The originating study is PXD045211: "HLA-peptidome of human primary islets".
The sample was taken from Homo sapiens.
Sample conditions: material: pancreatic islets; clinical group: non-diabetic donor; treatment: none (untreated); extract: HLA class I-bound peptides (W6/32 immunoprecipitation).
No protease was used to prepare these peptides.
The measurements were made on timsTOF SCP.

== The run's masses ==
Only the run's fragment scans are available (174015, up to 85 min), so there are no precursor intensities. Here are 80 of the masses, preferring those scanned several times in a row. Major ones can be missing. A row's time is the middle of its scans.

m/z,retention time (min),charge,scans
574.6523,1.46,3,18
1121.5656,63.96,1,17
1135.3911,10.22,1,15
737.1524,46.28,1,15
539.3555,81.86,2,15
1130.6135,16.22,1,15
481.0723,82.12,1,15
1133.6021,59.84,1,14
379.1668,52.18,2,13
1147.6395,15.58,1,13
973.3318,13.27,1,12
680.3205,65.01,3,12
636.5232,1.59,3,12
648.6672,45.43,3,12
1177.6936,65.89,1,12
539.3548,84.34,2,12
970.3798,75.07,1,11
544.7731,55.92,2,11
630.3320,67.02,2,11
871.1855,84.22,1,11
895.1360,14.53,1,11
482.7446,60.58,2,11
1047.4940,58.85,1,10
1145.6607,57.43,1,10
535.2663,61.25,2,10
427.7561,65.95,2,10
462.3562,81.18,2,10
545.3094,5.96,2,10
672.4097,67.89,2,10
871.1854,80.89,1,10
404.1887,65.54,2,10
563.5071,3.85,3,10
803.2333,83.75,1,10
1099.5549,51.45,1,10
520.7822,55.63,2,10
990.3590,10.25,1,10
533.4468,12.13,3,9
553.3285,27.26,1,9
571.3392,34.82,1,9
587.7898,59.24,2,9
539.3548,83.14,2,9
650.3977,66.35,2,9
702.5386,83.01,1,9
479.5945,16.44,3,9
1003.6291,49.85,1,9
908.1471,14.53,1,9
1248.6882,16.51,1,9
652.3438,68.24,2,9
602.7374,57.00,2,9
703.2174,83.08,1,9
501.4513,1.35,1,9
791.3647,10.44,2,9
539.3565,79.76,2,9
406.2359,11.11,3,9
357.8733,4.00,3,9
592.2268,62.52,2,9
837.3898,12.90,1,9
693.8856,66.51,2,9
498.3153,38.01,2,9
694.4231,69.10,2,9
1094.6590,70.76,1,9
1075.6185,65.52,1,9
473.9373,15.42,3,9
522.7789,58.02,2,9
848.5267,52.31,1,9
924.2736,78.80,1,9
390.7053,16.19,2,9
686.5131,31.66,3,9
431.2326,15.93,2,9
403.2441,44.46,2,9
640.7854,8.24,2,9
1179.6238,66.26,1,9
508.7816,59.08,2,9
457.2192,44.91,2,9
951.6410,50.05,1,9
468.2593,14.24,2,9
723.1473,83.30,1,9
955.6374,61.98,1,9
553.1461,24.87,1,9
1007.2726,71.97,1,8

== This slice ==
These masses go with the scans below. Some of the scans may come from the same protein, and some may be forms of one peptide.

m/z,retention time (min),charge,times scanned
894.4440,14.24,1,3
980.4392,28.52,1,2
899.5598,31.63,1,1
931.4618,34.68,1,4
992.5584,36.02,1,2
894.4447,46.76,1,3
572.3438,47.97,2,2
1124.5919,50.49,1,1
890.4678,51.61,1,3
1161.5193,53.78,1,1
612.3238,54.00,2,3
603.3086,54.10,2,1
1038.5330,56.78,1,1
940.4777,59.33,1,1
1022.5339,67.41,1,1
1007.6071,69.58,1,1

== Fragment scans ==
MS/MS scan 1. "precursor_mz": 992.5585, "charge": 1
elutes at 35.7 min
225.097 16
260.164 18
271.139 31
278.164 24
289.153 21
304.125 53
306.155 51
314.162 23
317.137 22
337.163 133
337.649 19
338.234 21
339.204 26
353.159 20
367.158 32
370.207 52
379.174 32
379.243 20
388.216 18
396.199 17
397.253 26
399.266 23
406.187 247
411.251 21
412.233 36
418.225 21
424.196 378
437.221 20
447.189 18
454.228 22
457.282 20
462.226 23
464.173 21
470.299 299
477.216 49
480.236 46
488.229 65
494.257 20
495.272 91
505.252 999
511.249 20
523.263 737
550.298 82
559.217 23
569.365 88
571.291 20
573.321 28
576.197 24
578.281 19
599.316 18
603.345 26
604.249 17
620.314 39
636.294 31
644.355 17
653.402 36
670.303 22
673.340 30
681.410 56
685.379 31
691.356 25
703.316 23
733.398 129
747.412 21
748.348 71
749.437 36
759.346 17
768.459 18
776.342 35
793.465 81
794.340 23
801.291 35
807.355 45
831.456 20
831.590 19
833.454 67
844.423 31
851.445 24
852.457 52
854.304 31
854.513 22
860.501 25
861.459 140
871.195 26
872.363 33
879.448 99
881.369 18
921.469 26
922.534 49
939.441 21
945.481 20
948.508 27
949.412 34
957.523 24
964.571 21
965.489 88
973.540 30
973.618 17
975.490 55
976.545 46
Explained peaks: 260.16 y_2 | 470.30 y_4 | 569.37 y_5 | 793.47 y_7 | 337.16 b_3 | 424.20 b_4 | 523.26 b_5 | 620.31 b_6 | 733.40 b_7 | 861.46 b_8 | 406.19 b_4-H2O | 505.25 b_5-H2O | 844.42 b_8-NH3 | 396.20 a_4 | 495.27 a_5 | 833.45 a_8 | 225.10 int HS | 339.20 int PLQ | 353.16 int QHS
Top hit: AQHSVPLQL
Chance of being right: 99%
From: Tumor necrosis factor receptor type 1-associated DEATH domain protein (TRADD, Q15628)

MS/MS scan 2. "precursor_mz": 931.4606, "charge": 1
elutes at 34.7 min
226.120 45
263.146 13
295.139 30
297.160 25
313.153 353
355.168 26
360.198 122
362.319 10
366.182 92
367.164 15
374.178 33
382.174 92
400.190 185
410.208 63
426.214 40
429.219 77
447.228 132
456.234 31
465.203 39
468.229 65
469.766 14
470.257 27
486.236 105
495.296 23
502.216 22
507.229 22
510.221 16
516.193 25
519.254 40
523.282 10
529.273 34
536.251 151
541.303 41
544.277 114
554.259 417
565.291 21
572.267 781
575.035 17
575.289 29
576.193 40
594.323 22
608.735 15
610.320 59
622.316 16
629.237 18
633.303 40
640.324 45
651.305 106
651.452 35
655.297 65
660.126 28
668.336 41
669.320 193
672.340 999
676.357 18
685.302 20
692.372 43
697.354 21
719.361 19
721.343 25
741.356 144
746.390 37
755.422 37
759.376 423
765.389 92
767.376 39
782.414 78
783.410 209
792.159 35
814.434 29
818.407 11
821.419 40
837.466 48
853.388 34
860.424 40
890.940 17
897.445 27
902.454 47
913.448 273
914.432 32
Explained peaks: 263.15 y_2 | 360.20 y_3 | 447.23 y_4 | 575.29 y_5 | 672.34 y_6 | 759.38 y_7 | 860.42 y_8 | 572.27 b_6 | 669.32 b_7 | 782.41 b_8 | 429.22 y_4-H2O | 741.36 y_7-H2O | 554.26 b_6-H2O | 651.31 b_7-H2O | 765.39 b_8-NH3 | 544.28 a_6 | 913.45 parent-H2O | 914.43 parent-NH3 | 226.12 int PQ | 295.14 int SPQ-H2O | 313.15 int SPQ | 400.19 int SPQS | 410.21 int PQSP
Top hit: ATSPQSPLM
Chance of being right: 99%
From: HMG box-containing protein 1 (HBP1, O60381)

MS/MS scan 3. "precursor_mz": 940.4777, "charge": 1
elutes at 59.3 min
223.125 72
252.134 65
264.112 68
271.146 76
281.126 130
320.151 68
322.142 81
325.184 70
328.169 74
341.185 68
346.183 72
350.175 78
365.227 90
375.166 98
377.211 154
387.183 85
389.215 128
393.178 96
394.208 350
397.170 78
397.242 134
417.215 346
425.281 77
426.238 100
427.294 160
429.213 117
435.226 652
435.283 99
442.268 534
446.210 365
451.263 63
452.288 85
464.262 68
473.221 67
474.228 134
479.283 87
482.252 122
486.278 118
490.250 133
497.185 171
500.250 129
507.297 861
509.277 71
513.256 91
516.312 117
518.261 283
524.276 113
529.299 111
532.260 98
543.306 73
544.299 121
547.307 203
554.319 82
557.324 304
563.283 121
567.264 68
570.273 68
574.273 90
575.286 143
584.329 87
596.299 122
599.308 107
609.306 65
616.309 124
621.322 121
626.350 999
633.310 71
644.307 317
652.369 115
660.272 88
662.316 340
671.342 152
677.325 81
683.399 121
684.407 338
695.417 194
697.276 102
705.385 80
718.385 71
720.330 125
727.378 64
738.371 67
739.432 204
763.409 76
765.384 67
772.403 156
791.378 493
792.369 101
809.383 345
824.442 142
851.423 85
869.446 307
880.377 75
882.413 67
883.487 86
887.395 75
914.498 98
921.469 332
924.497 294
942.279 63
Explained peaks: 524.28 y_5 | 671.34 y_6 | 869.45 y_8 | 417.22 b_4 | 518.26 b_5 | 575.29 b_6 | 662.32 b_7 | 809.38 b_8 | 851.42 y_8-H2O | 500.25 b_5-H2O | 644.31 b_7-H2O | 791.38 b_8-H2O | 389.22 a_4 | 328.17 int PTF-H2O | 346.18 int PTF | 350.18 int TFT | 393.18 int FTGS | 792.37 b_8-H2O M+1
Top hit: APTFTGSFL
Chance of being right: 99%
From: Sphingomyelin phosphodiesterase 4 (SMPD4, Q9NXE4)

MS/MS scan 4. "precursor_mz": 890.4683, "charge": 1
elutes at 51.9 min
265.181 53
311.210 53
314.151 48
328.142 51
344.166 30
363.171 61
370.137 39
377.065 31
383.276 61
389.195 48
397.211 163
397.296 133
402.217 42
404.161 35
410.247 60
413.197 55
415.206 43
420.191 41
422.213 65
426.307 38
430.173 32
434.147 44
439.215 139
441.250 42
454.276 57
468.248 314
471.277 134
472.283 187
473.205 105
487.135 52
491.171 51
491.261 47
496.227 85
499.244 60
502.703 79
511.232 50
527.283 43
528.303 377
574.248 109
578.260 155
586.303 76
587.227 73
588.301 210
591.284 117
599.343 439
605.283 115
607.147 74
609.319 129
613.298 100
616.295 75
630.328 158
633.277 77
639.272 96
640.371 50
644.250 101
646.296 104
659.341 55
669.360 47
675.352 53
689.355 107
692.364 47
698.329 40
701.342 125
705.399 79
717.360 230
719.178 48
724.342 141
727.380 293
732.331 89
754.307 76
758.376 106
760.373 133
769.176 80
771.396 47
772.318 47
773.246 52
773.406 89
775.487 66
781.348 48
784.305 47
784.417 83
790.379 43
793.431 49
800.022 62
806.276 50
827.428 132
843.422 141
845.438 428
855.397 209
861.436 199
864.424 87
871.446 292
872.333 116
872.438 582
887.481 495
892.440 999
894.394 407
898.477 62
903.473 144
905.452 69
Explained peaks: 471.28 y_4 | 528.30 y_5 | 599.34 y_6 | 727.38 y_7 | 363.17 b_3 | 420.19 b_4 | 630.33 b_6 | 499.24 b_5-H2O | 613.30 b_6-NH3 | 872.44 parent-H2O
Top hit: YQAGPLEL
Chance of being right: 95%
From: Epididymis-specific alpha-mannosidase (MAN2B2, Q9Y2E5)

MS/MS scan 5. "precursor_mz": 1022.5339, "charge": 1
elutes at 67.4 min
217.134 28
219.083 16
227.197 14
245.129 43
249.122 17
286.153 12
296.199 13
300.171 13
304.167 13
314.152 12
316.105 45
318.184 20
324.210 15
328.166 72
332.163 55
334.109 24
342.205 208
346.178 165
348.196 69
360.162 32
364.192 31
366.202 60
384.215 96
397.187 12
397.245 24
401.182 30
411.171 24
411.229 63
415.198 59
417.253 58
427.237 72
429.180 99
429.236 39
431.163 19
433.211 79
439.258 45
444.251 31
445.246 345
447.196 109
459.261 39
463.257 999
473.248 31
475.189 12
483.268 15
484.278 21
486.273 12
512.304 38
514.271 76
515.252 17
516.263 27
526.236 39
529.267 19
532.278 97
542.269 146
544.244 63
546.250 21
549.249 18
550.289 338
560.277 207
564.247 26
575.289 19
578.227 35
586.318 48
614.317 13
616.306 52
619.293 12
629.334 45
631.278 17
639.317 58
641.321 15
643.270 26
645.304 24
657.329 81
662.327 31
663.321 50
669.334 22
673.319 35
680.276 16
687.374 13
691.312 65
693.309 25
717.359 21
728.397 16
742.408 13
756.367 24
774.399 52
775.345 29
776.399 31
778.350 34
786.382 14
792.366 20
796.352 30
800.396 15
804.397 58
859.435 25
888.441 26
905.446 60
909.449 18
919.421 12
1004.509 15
Explained peaks: 366.20 y_3 | 463.26 y_4 | 550.29 y_5 | 796.35 y_7 | 909.45 y_8 | 342.21 b_3 | 473.25 b_4 | 560.28 b_5 | 657.33 b_6 | 804.40 b_7 | 905.45 b_8 | 348.20 y_3-H2O | 445.25 y_4-H2O | 532.28 y_5-H2O | 663.32 y_6-H2O | 778.35 y_7-H2O | 542.27 b_5-H2O | 639.32 b_6-H2O | 786.38 b_7-H2O | 629.33 a_6 | 776.40 a_7 | 1004.51 parent-H2O | 217.13 int PF-CO | 219.08 int MS | 245.13 int PF | 249.12 int FT | 314.15 int SPF-H2O | 328.17 int PFT-H2O | 332.16 int SPF | 334.11 int DMS | 346.18 int PFT | 360.16 int LDM | 431.16 int DMSP | 433.21 int SPFT | 447.20 int LDMS
Top hit: ILDMSPFTV
Chance of being right: 99%
From: H(+)/Cl(-) exchange transporter 3 (CLCN3, P51790)

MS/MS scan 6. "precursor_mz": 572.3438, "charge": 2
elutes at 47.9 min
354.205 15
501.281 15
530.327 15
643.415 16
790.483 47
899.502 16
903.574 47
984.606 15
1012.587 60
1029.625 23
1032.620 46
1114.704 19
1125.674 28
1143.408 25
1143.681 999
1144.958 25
Explained peaks: 530.33 y_4 | 643.42 y_5 | 1032.62 y_8 | 501.28 b_4 | 899.50 b_7 | 1012.59 b_8 | 1143.68 parent
Top hit: [Gln->pyro-Glu]-QLLYLRELL
Chance of being right: 90%
From: TBC1 domain family member 16 (TBC1D16, Q8TBP0)

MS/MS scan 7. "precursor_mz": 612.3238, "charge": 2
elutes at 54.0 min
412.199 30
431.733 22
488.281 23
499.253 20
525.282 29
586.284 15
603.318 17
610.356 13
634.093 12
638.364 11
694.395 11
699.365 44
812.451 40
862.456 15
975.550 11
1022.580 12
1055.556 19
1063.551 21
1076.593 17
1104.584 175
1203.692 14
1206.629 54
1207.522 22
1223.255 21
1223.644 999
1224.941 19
Explained peaks: 499.25 y_4 | 586.28 y_5 | 699.37 y_6 | 812.45 y_7 | 1055.56 y_9 | 412.20 b_4 | 525.28 b_5 | 638.36 b_6 | 862.46 b_8 | 431.73 b_8++ | 975.55 b_9 | 488.28 b_9++ | 1104.58 b_10 | 1076.59 a_10 | 603.32 parent-H2O++ | 1223.64 parent
Top hit: PAGWILSHLET
Chance of being right: 99%
From: Cytochrome c oxidase subunit 8A, mitochondrial (COX8A, P10176)

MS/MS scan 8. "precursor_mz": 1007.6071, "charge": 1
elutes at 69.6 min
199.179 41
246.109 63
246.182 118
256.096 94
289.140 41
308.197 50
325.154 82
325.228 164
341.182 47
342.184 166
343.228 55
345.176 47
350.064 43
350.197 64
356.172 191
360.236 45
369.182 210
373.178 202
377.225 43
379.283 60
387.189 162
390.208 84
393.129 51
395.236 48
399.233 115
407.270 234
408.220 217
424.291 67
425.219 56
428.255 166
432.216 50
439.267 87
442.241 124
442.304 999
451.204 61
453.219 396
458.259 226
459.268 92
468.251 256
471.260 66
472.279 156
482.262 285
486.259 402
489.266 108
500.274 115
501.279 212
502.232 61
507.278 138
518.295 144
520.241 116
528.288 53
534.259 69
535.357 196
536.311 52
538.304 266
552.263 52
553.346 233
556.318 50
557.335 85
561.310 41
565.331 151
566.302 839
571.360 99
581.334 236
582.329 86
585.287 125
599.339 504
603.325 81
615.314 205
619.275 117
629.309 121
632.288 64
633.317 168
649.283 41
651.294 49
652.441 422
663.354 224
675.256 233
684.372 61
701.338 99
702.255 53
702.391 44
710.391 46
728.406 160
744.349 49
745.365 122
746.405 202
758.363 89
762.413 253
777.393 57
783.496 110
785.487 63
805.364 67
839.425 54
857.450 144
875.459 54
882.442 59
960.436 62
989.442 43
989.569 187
Explained peaks: 246.18 y_2 | 442.30 y_4 | 652.44 y_6 | 453.22 b_4 | 566.30 b_5 | 663.35 b_6 | 424.29 y_4-H2O | 425.22 a_4 | 538.30 a_5 | 308.20 int PLP | 325.23 int PVK | 342.18 int LMP | 407.27 int PLPV | 535.36 int PLPVK
Top hit: [Gln->pyro-Glu]-QLMPLPVKV
Chance of being right: 99%
From: E3 ISG15--protein ligase HERC5 (HERC5, Q9UII4)

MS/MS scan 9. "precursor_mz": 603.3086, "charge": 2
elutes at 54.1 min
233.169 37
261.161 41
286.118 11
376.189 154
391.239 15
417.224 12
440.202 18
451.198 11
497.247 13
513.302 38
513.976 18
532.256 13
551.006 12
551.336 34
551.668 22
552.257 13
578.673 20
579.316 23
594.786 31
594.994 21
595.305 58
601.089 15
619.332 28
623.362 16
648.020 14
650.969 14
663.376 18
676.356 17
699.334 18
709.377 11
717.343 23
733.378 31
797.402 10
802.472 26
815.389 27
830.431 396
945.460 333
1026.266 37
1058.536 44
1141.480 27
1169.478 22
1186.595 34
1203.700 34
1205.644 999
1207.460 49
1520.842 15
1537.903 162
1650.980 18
Explained peaks: 391.24 y_3 | 619.33 y_5 | 676.36 y_6 | 733.38 y_7 | 830.43 y_8 | 945.46 y_9 | 1058.54 y_10 | 261.16 b_2 | 376.19 b_3 | 233.17 a_2 | 440.20 int PGGPM
Top hit: FLDPGGPMMKL
Chance of being right: 99%
From: Sphingomyelin phosphodiesterase 4 (SMPD4, Q9NXE4)

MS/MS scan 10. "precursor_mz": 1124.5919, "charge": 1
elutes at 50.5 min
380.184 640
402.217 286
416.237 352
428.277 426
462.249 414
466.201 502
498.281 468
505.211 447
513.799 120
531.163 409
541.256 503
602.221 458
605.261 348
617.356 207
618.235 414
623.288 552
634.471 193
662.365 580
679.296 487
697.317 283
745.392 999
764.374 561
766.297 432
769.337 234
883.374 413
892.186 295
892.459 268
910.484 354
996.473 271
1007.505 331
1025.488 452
Explained peaks: 380.18 y_3 | 697.32 y_6 | 883.37 y_7 | 996.47 y_8 | 428.28 b_3 | 745.39 b_6 | 892.46 b_7 | 1007.51 b_8 | 679.30 y_6-H2O | 498.28 b_4-NH3
Top hit: KLWSETFDV
Chance of being right: 90%
From: Rho guanine nucleotide exchange factor 3 (ARHGEF3, Q9NR81)

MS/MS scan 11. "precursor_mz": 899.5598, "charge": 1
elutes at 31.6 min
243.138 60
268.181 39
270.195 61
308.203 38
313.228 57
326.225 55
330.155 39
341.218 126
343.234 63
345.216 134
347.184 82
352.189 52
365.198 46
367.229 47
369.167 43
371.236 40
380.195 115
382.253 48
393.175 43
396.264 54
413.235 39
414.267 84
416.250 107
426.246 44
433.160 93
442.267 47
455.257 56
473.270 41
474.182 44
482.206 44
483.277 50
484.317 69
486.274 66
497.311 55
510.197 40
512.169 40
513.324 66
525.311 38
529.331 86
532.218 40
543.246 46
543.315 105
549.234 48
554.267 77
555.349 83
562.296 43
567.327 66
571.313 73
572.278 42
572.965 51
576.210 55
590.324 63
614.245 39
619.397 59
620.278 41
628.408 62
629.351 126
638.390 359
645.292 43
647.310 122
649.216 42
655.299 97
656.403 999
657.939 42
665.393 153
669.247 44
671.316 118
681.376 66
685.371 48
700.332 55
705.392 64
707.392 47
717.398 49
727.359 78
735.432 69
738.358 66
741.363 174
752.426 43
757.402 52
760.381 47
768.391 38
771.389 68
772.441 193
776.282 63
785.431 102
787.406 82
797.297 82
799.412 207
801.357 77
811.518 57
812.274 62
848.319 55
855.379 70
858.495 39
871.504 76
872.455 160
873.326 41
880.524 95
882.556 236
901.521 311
Explained peaks: 345.22 y_3 | 416.25 y_4 | 529.33 y_5 | 243.14 b_2 | 371.24 b_3 | 484.32 b_4 | 555.35 b_5 | 656.40 b_6 | 638.39 b_6-H2O | 735.43 b_7-H2O | 343.23 a_3 | 628.41 a_6 | 882.56 parent-NH3 | 313.23 int KIA | 442.27 int EKIA
Top hit: LEKIATPK
Chance of being right: 95%
From: Glutathione S-transferase kappa 1 (GSTK1, Q9Y2Q3)

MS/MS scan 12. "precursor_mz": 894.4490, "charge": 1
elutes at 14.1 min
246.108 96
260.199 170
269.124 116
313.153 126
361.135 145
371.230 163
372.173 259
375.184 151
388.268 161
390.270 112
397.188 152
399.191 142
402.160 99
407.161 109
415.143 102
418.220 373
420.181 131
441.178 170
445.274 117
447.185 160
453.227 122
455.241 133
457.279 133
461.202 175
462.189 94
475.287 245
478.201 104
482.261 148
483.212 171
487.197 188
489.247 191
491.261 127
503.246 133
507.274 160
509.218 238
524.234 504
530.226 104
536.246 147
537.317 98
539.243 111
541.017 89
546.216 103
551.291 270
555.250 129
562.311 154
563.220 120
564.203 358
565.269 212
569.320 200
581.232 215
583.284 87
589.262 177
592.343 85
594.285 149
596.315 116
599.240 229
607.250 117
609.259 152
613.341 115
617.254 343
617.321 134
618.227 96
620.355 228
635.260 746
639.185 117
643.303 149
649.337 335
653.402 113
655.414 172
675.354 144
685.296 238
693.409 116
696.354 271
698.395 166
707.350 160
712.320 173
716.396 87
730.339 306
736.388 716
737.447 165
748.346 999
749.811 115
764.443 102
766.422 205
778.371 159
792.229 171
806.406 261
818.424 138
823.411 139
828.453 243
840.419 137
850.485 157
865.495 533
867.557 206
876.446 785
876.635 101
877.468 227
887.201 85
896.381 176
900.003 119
Explained peaks: 260.20 y_2 | 388.27 y_3 | 475.29 y_4 | 562.31 y_5 | 649.34 y_6 | 736.39 y_7 | 823.41 y_8 | 246.11 b_3 | 420.18 b_5 | 635.26 b_7 | 748.35 b_8 | 457.28 y_4-H2O | 806.41 y_8-NH3 | 402.16 b_5-H2O | 617.25 b_7-H2O | 618.23 b_7-NH3 | 730.34 b_8-H2O | 876.45 parent-H2O
Top hit: ASSSSSQLK
Chance of being right: 99%
From: Oxidative stress-responsive serine-rich protein 1 (OSER1, Q9NX31)

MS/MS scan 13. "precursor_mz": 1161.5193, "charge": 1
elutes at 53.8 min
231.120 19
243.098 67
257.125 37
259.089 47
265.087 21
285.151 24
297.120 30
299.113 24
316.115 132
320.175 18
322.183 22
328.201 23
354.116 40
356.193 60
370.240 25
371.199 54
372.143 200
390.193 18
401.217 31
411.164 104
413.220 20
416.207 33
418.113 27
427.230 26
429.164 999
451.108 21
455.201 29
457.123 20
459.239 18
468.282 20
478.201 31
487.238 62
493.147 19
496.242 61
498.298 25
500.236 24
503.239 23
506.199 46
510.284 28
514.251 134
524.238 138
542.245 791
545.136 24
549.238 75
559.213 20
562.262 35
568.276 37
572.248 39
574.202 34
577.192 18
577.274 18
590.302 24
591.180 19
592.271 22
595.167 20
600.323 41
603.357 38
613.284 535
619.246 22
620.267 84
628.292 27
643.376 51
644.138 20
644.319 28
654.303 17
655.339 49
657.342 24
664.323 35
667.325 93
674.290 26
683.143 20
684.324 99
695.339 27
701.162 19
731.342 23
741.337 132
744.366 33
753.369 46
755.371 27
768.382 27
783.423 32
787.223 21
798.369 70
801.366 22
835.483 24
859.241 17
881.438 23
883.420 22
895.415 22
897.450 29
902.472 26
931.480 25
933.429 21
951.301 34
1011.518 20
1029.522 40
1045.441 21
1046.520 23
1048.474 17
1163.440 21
Explained peaks: 265.09 y_2 | 478.20 y_5 | 549.24 y_6 | 620.27 y_7 | 1048.47 y_11 | 243.10 b_2 | 372.14 b_3 | 429.16 b_4 | 542.25 b_5 | 613.28 b_6 | 684.32 b_7 | 741.34 b_8 | 798.37 b_9 | 897.45 b_10 | 514.25 a_5 | 231.12 int VM | 257.13 int AAGG | 259.09 int EE | 316.12 int EEG | 371.20 int EGIA
Top hit: [Acetyl]-AEEGIAAGGVMD
Chance of being right: 99%
From: Small ribosomal subunit protein eS12 (RPS12, P25398)

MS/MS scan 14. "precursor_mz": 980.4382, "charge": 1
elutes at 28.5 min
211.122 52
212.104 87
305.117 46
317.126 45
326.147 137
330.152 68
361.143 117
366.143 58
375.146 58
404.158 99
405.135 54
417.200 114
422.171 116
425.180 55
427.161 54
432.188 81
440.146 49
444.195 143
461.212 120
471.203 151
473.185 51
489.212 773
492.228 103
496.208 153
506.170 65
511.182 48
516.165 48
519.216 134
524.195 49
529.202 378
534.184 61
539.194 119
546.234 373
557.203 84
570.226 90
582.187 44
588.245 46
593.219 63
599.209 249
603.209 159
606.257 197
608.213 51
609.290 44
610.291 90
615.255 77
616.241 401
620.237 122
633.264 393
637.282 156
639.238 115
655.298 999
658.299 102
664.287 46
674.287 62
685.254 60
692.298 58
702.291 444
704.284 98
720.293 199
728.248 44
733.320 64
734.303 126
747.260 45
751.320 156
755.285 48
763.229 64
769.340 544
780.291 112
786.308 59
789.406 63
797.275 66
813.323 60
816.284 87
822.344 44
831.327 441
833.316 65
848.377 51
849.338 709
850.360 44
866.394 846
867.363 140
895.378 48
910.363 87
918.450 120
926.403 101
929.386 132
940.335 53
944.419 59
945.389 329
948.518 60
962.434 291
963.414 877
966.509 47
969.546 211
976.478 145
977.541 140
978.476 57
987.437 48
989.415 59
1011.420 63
Explained peaks: 492.23 y_5 | 655.30 y_6 | 769.34 y_7 | 866.39 y_8 | 212.10 b_2 | 326.15 b_3 | 489.21 b_4 | 546.23 b_5 | 633.26 b_6 | 720.29 b_7 | 849.34 b_8 | 417.20 y_4-H2O | 637.28 y_6-H2O | 848.38 y_8-H2O | 471.20 b_4-H2O | 529.20 b_5-NH3 | 615.26 b_6-H2O | 616.24 b_6-NH3 | 702.29 b_7-H2O | 831.33 b_8-H2O | 461.21 a_4 | 692.30 a_7 | 962.43 parent-H2O | 963.41 parent-NH3 | 361.14 int GSSE | 422.17 int NYGS | 432.19 int PNYG | 519.22 int PNYGS | 606.26 int PNYGSS
Top hit: NPNYGSSEL
Chance of being right: 99%
From: Arylacetamide deacetylase (AADAC, P22760)

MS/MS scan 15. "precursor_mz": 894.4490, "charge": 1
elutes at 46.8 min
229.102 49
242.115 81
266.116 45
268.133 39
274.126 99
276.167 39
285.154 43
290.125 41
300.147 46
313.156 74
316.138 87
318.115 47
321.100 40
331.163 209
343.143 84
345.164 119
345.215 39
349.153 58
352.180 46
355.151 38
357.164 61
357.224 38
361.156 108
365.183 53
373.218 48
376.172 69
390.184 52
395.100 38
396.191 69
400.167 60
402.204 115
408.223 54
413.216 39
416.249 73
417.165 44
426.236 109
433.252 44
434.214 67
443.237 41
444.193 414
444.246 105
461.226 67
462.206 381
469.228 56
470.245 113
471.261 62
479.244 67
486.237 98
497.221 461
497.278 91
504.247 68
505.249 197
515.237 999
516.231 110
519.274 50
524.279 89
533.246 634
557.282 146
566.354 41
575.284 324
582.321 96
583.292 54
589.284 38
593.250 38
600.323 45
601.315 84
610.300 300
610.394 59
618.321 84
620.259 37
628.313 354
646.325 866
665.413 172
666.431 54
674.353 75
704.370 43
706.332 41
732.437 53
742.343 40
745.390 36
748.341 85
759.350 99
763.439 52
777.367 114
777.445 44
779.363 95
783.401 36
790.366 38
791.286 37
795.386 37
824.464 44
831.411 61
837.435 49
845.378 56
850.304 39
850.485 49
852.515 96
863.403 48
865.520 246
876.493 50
Explained peaks: 433.25 y_4 | 274.13 b_3 | 361.16 b_4 | 462.21 b_5 | 533.25 b_6 | 646.33 b_7 | 777.37 b_8 | 674.35 y_7-H2O | 343.14 b_4-H2O | 444.19 b_5-H2O | 515.24 b_6-H2O | 628.31 b_7-H2O | 759.35 b_8-H2O | 434.21 a_5 | 505.25 a_6 | 290.13 int MAS | 331.16 int ASTA | 373.22 int STAI
Top hit: AMASTAIMV
Chance of being right: 99%
From: Protein orai-3 (ORAI3, Q9BRQ5)

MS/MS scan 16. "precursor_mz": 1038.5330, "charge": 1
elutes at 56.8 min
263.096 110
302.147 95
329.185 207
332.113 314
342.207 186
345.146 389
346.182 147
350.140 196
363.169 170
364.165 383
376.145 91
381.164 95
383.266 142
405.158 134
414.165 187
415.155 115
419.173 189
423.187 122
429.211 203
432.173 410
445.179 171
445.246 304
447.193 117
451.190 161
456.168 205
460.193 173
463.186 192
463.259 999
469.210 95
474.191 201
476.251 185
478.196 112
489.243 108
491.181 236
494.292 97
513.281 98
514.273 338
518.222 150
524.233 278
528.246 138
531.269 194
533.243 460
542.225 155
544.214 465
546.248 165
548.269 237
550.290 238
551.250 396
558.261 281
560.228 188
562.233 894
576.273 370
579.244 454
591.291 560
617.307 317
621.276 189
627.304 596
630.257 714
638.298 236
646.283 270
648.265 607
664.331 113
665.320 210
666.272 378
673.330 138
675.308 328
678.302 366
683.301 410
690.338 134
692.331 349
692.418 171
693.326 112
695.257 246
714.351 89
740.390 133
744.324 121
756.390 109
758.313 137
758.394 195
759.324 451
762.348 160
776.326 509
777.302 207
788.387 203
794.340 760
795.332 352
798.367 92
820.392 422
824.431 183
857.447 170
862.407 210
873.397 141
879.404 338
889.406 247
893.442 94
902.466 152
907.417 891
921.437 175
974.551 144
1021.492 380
Compared with scan 5, this peptide measures about 16.00 Da heavier. Shared peaks include scan 5's b_3, y_4 and y_5. Shifted by that mass: scan 5's b_4 to 489.24, b_5 to 576.27, b_6 to 673.33, b_7 to 820.39, b_8 to 921.44.
Explained peaks: 463.26 y_4 | 550.29 y_5 | 342.21 b_3 | 489.24 b_4 | 576.27 b_5 | 673.33 b_6 | 820.39 b_7 | 921.44 b_8 | 445.25 y_4-H2O | 794.34 y_7-H2O | 907.42 y_8-H2O | 558.26 b_5-H2O | 756.39 b_7-CH4SO | 857.45 b_8-CH4SO | 893.44 a_8 | 1021.49 parent-NH3 | 346.18 int PFT | 463.19 int LDM[Oxidation]S | 795.33 y_7-H2O M+1
Top hit: ILDM[Oxidation]SPFTV
Chance of being right: 99%
From: H(+)/Cl(-) exchange transporter 3 (CLCN3, P51790)

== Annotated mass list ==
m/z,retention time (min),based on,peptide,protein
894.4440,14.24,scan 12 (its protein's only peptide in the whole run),ASSSSSQLK,OSER1 (rests on one peptide)
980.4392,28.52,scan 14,NPNYGSSEL,AADAC
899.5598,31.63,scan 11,LEKIATPK,GSTK1
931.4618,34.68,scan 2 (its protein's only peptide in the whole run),ATSPQSPLM,HBP1 (rests on one peptide)
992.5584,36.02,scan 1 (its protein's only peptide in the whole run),AQHSVPLQL,TRADD (rests on one peptide)
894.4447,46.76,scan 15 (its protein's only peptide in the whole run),AMASTAIMV,ORAI3 (rests on one peptide)
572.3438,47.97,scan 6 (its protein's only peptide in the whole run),[Gln->pyro-Glu]-QLLYLRELL,TBC1D16 (rests on one peptide)
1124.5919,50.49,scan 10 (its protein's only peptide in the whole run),KLWSETFDV,ARHGEF3 (rests on one peptide)
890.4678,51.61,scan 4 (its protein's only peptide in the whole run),YQAGPLEL,MAN2B2 (rests on one peptide)
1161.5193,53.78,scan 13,[Acetyl]-AEEGIAAGGVMD,RPS12
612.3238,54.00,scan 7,PAGWILSHLET,COX8A
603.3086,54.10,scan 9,FLDPGGPMMKL,SMPD4
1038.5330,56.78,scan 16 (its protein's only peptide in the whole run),ILDM[Oxidation]SPFTV,CLCN3 (rests on one peptide)
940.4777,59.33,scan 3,APTFTGSFL,SMPD4
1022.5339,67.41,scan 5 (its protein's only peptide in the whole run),ILDMSPFTV,CLCN3 (rests on one peptide)
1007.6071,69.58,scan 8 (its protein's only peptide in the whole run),[Gln->pyro-Glu]-QLMPLPVKV,HERC5 (rests on one peptide)

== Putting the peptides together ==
- Scans 3 and 9: 2 peptides of Sphingomyelin phosphodiesterase 4 (SMPD4, Q9NXE4). These scans cover residues 125-135 and 545-553 of its 866 residues.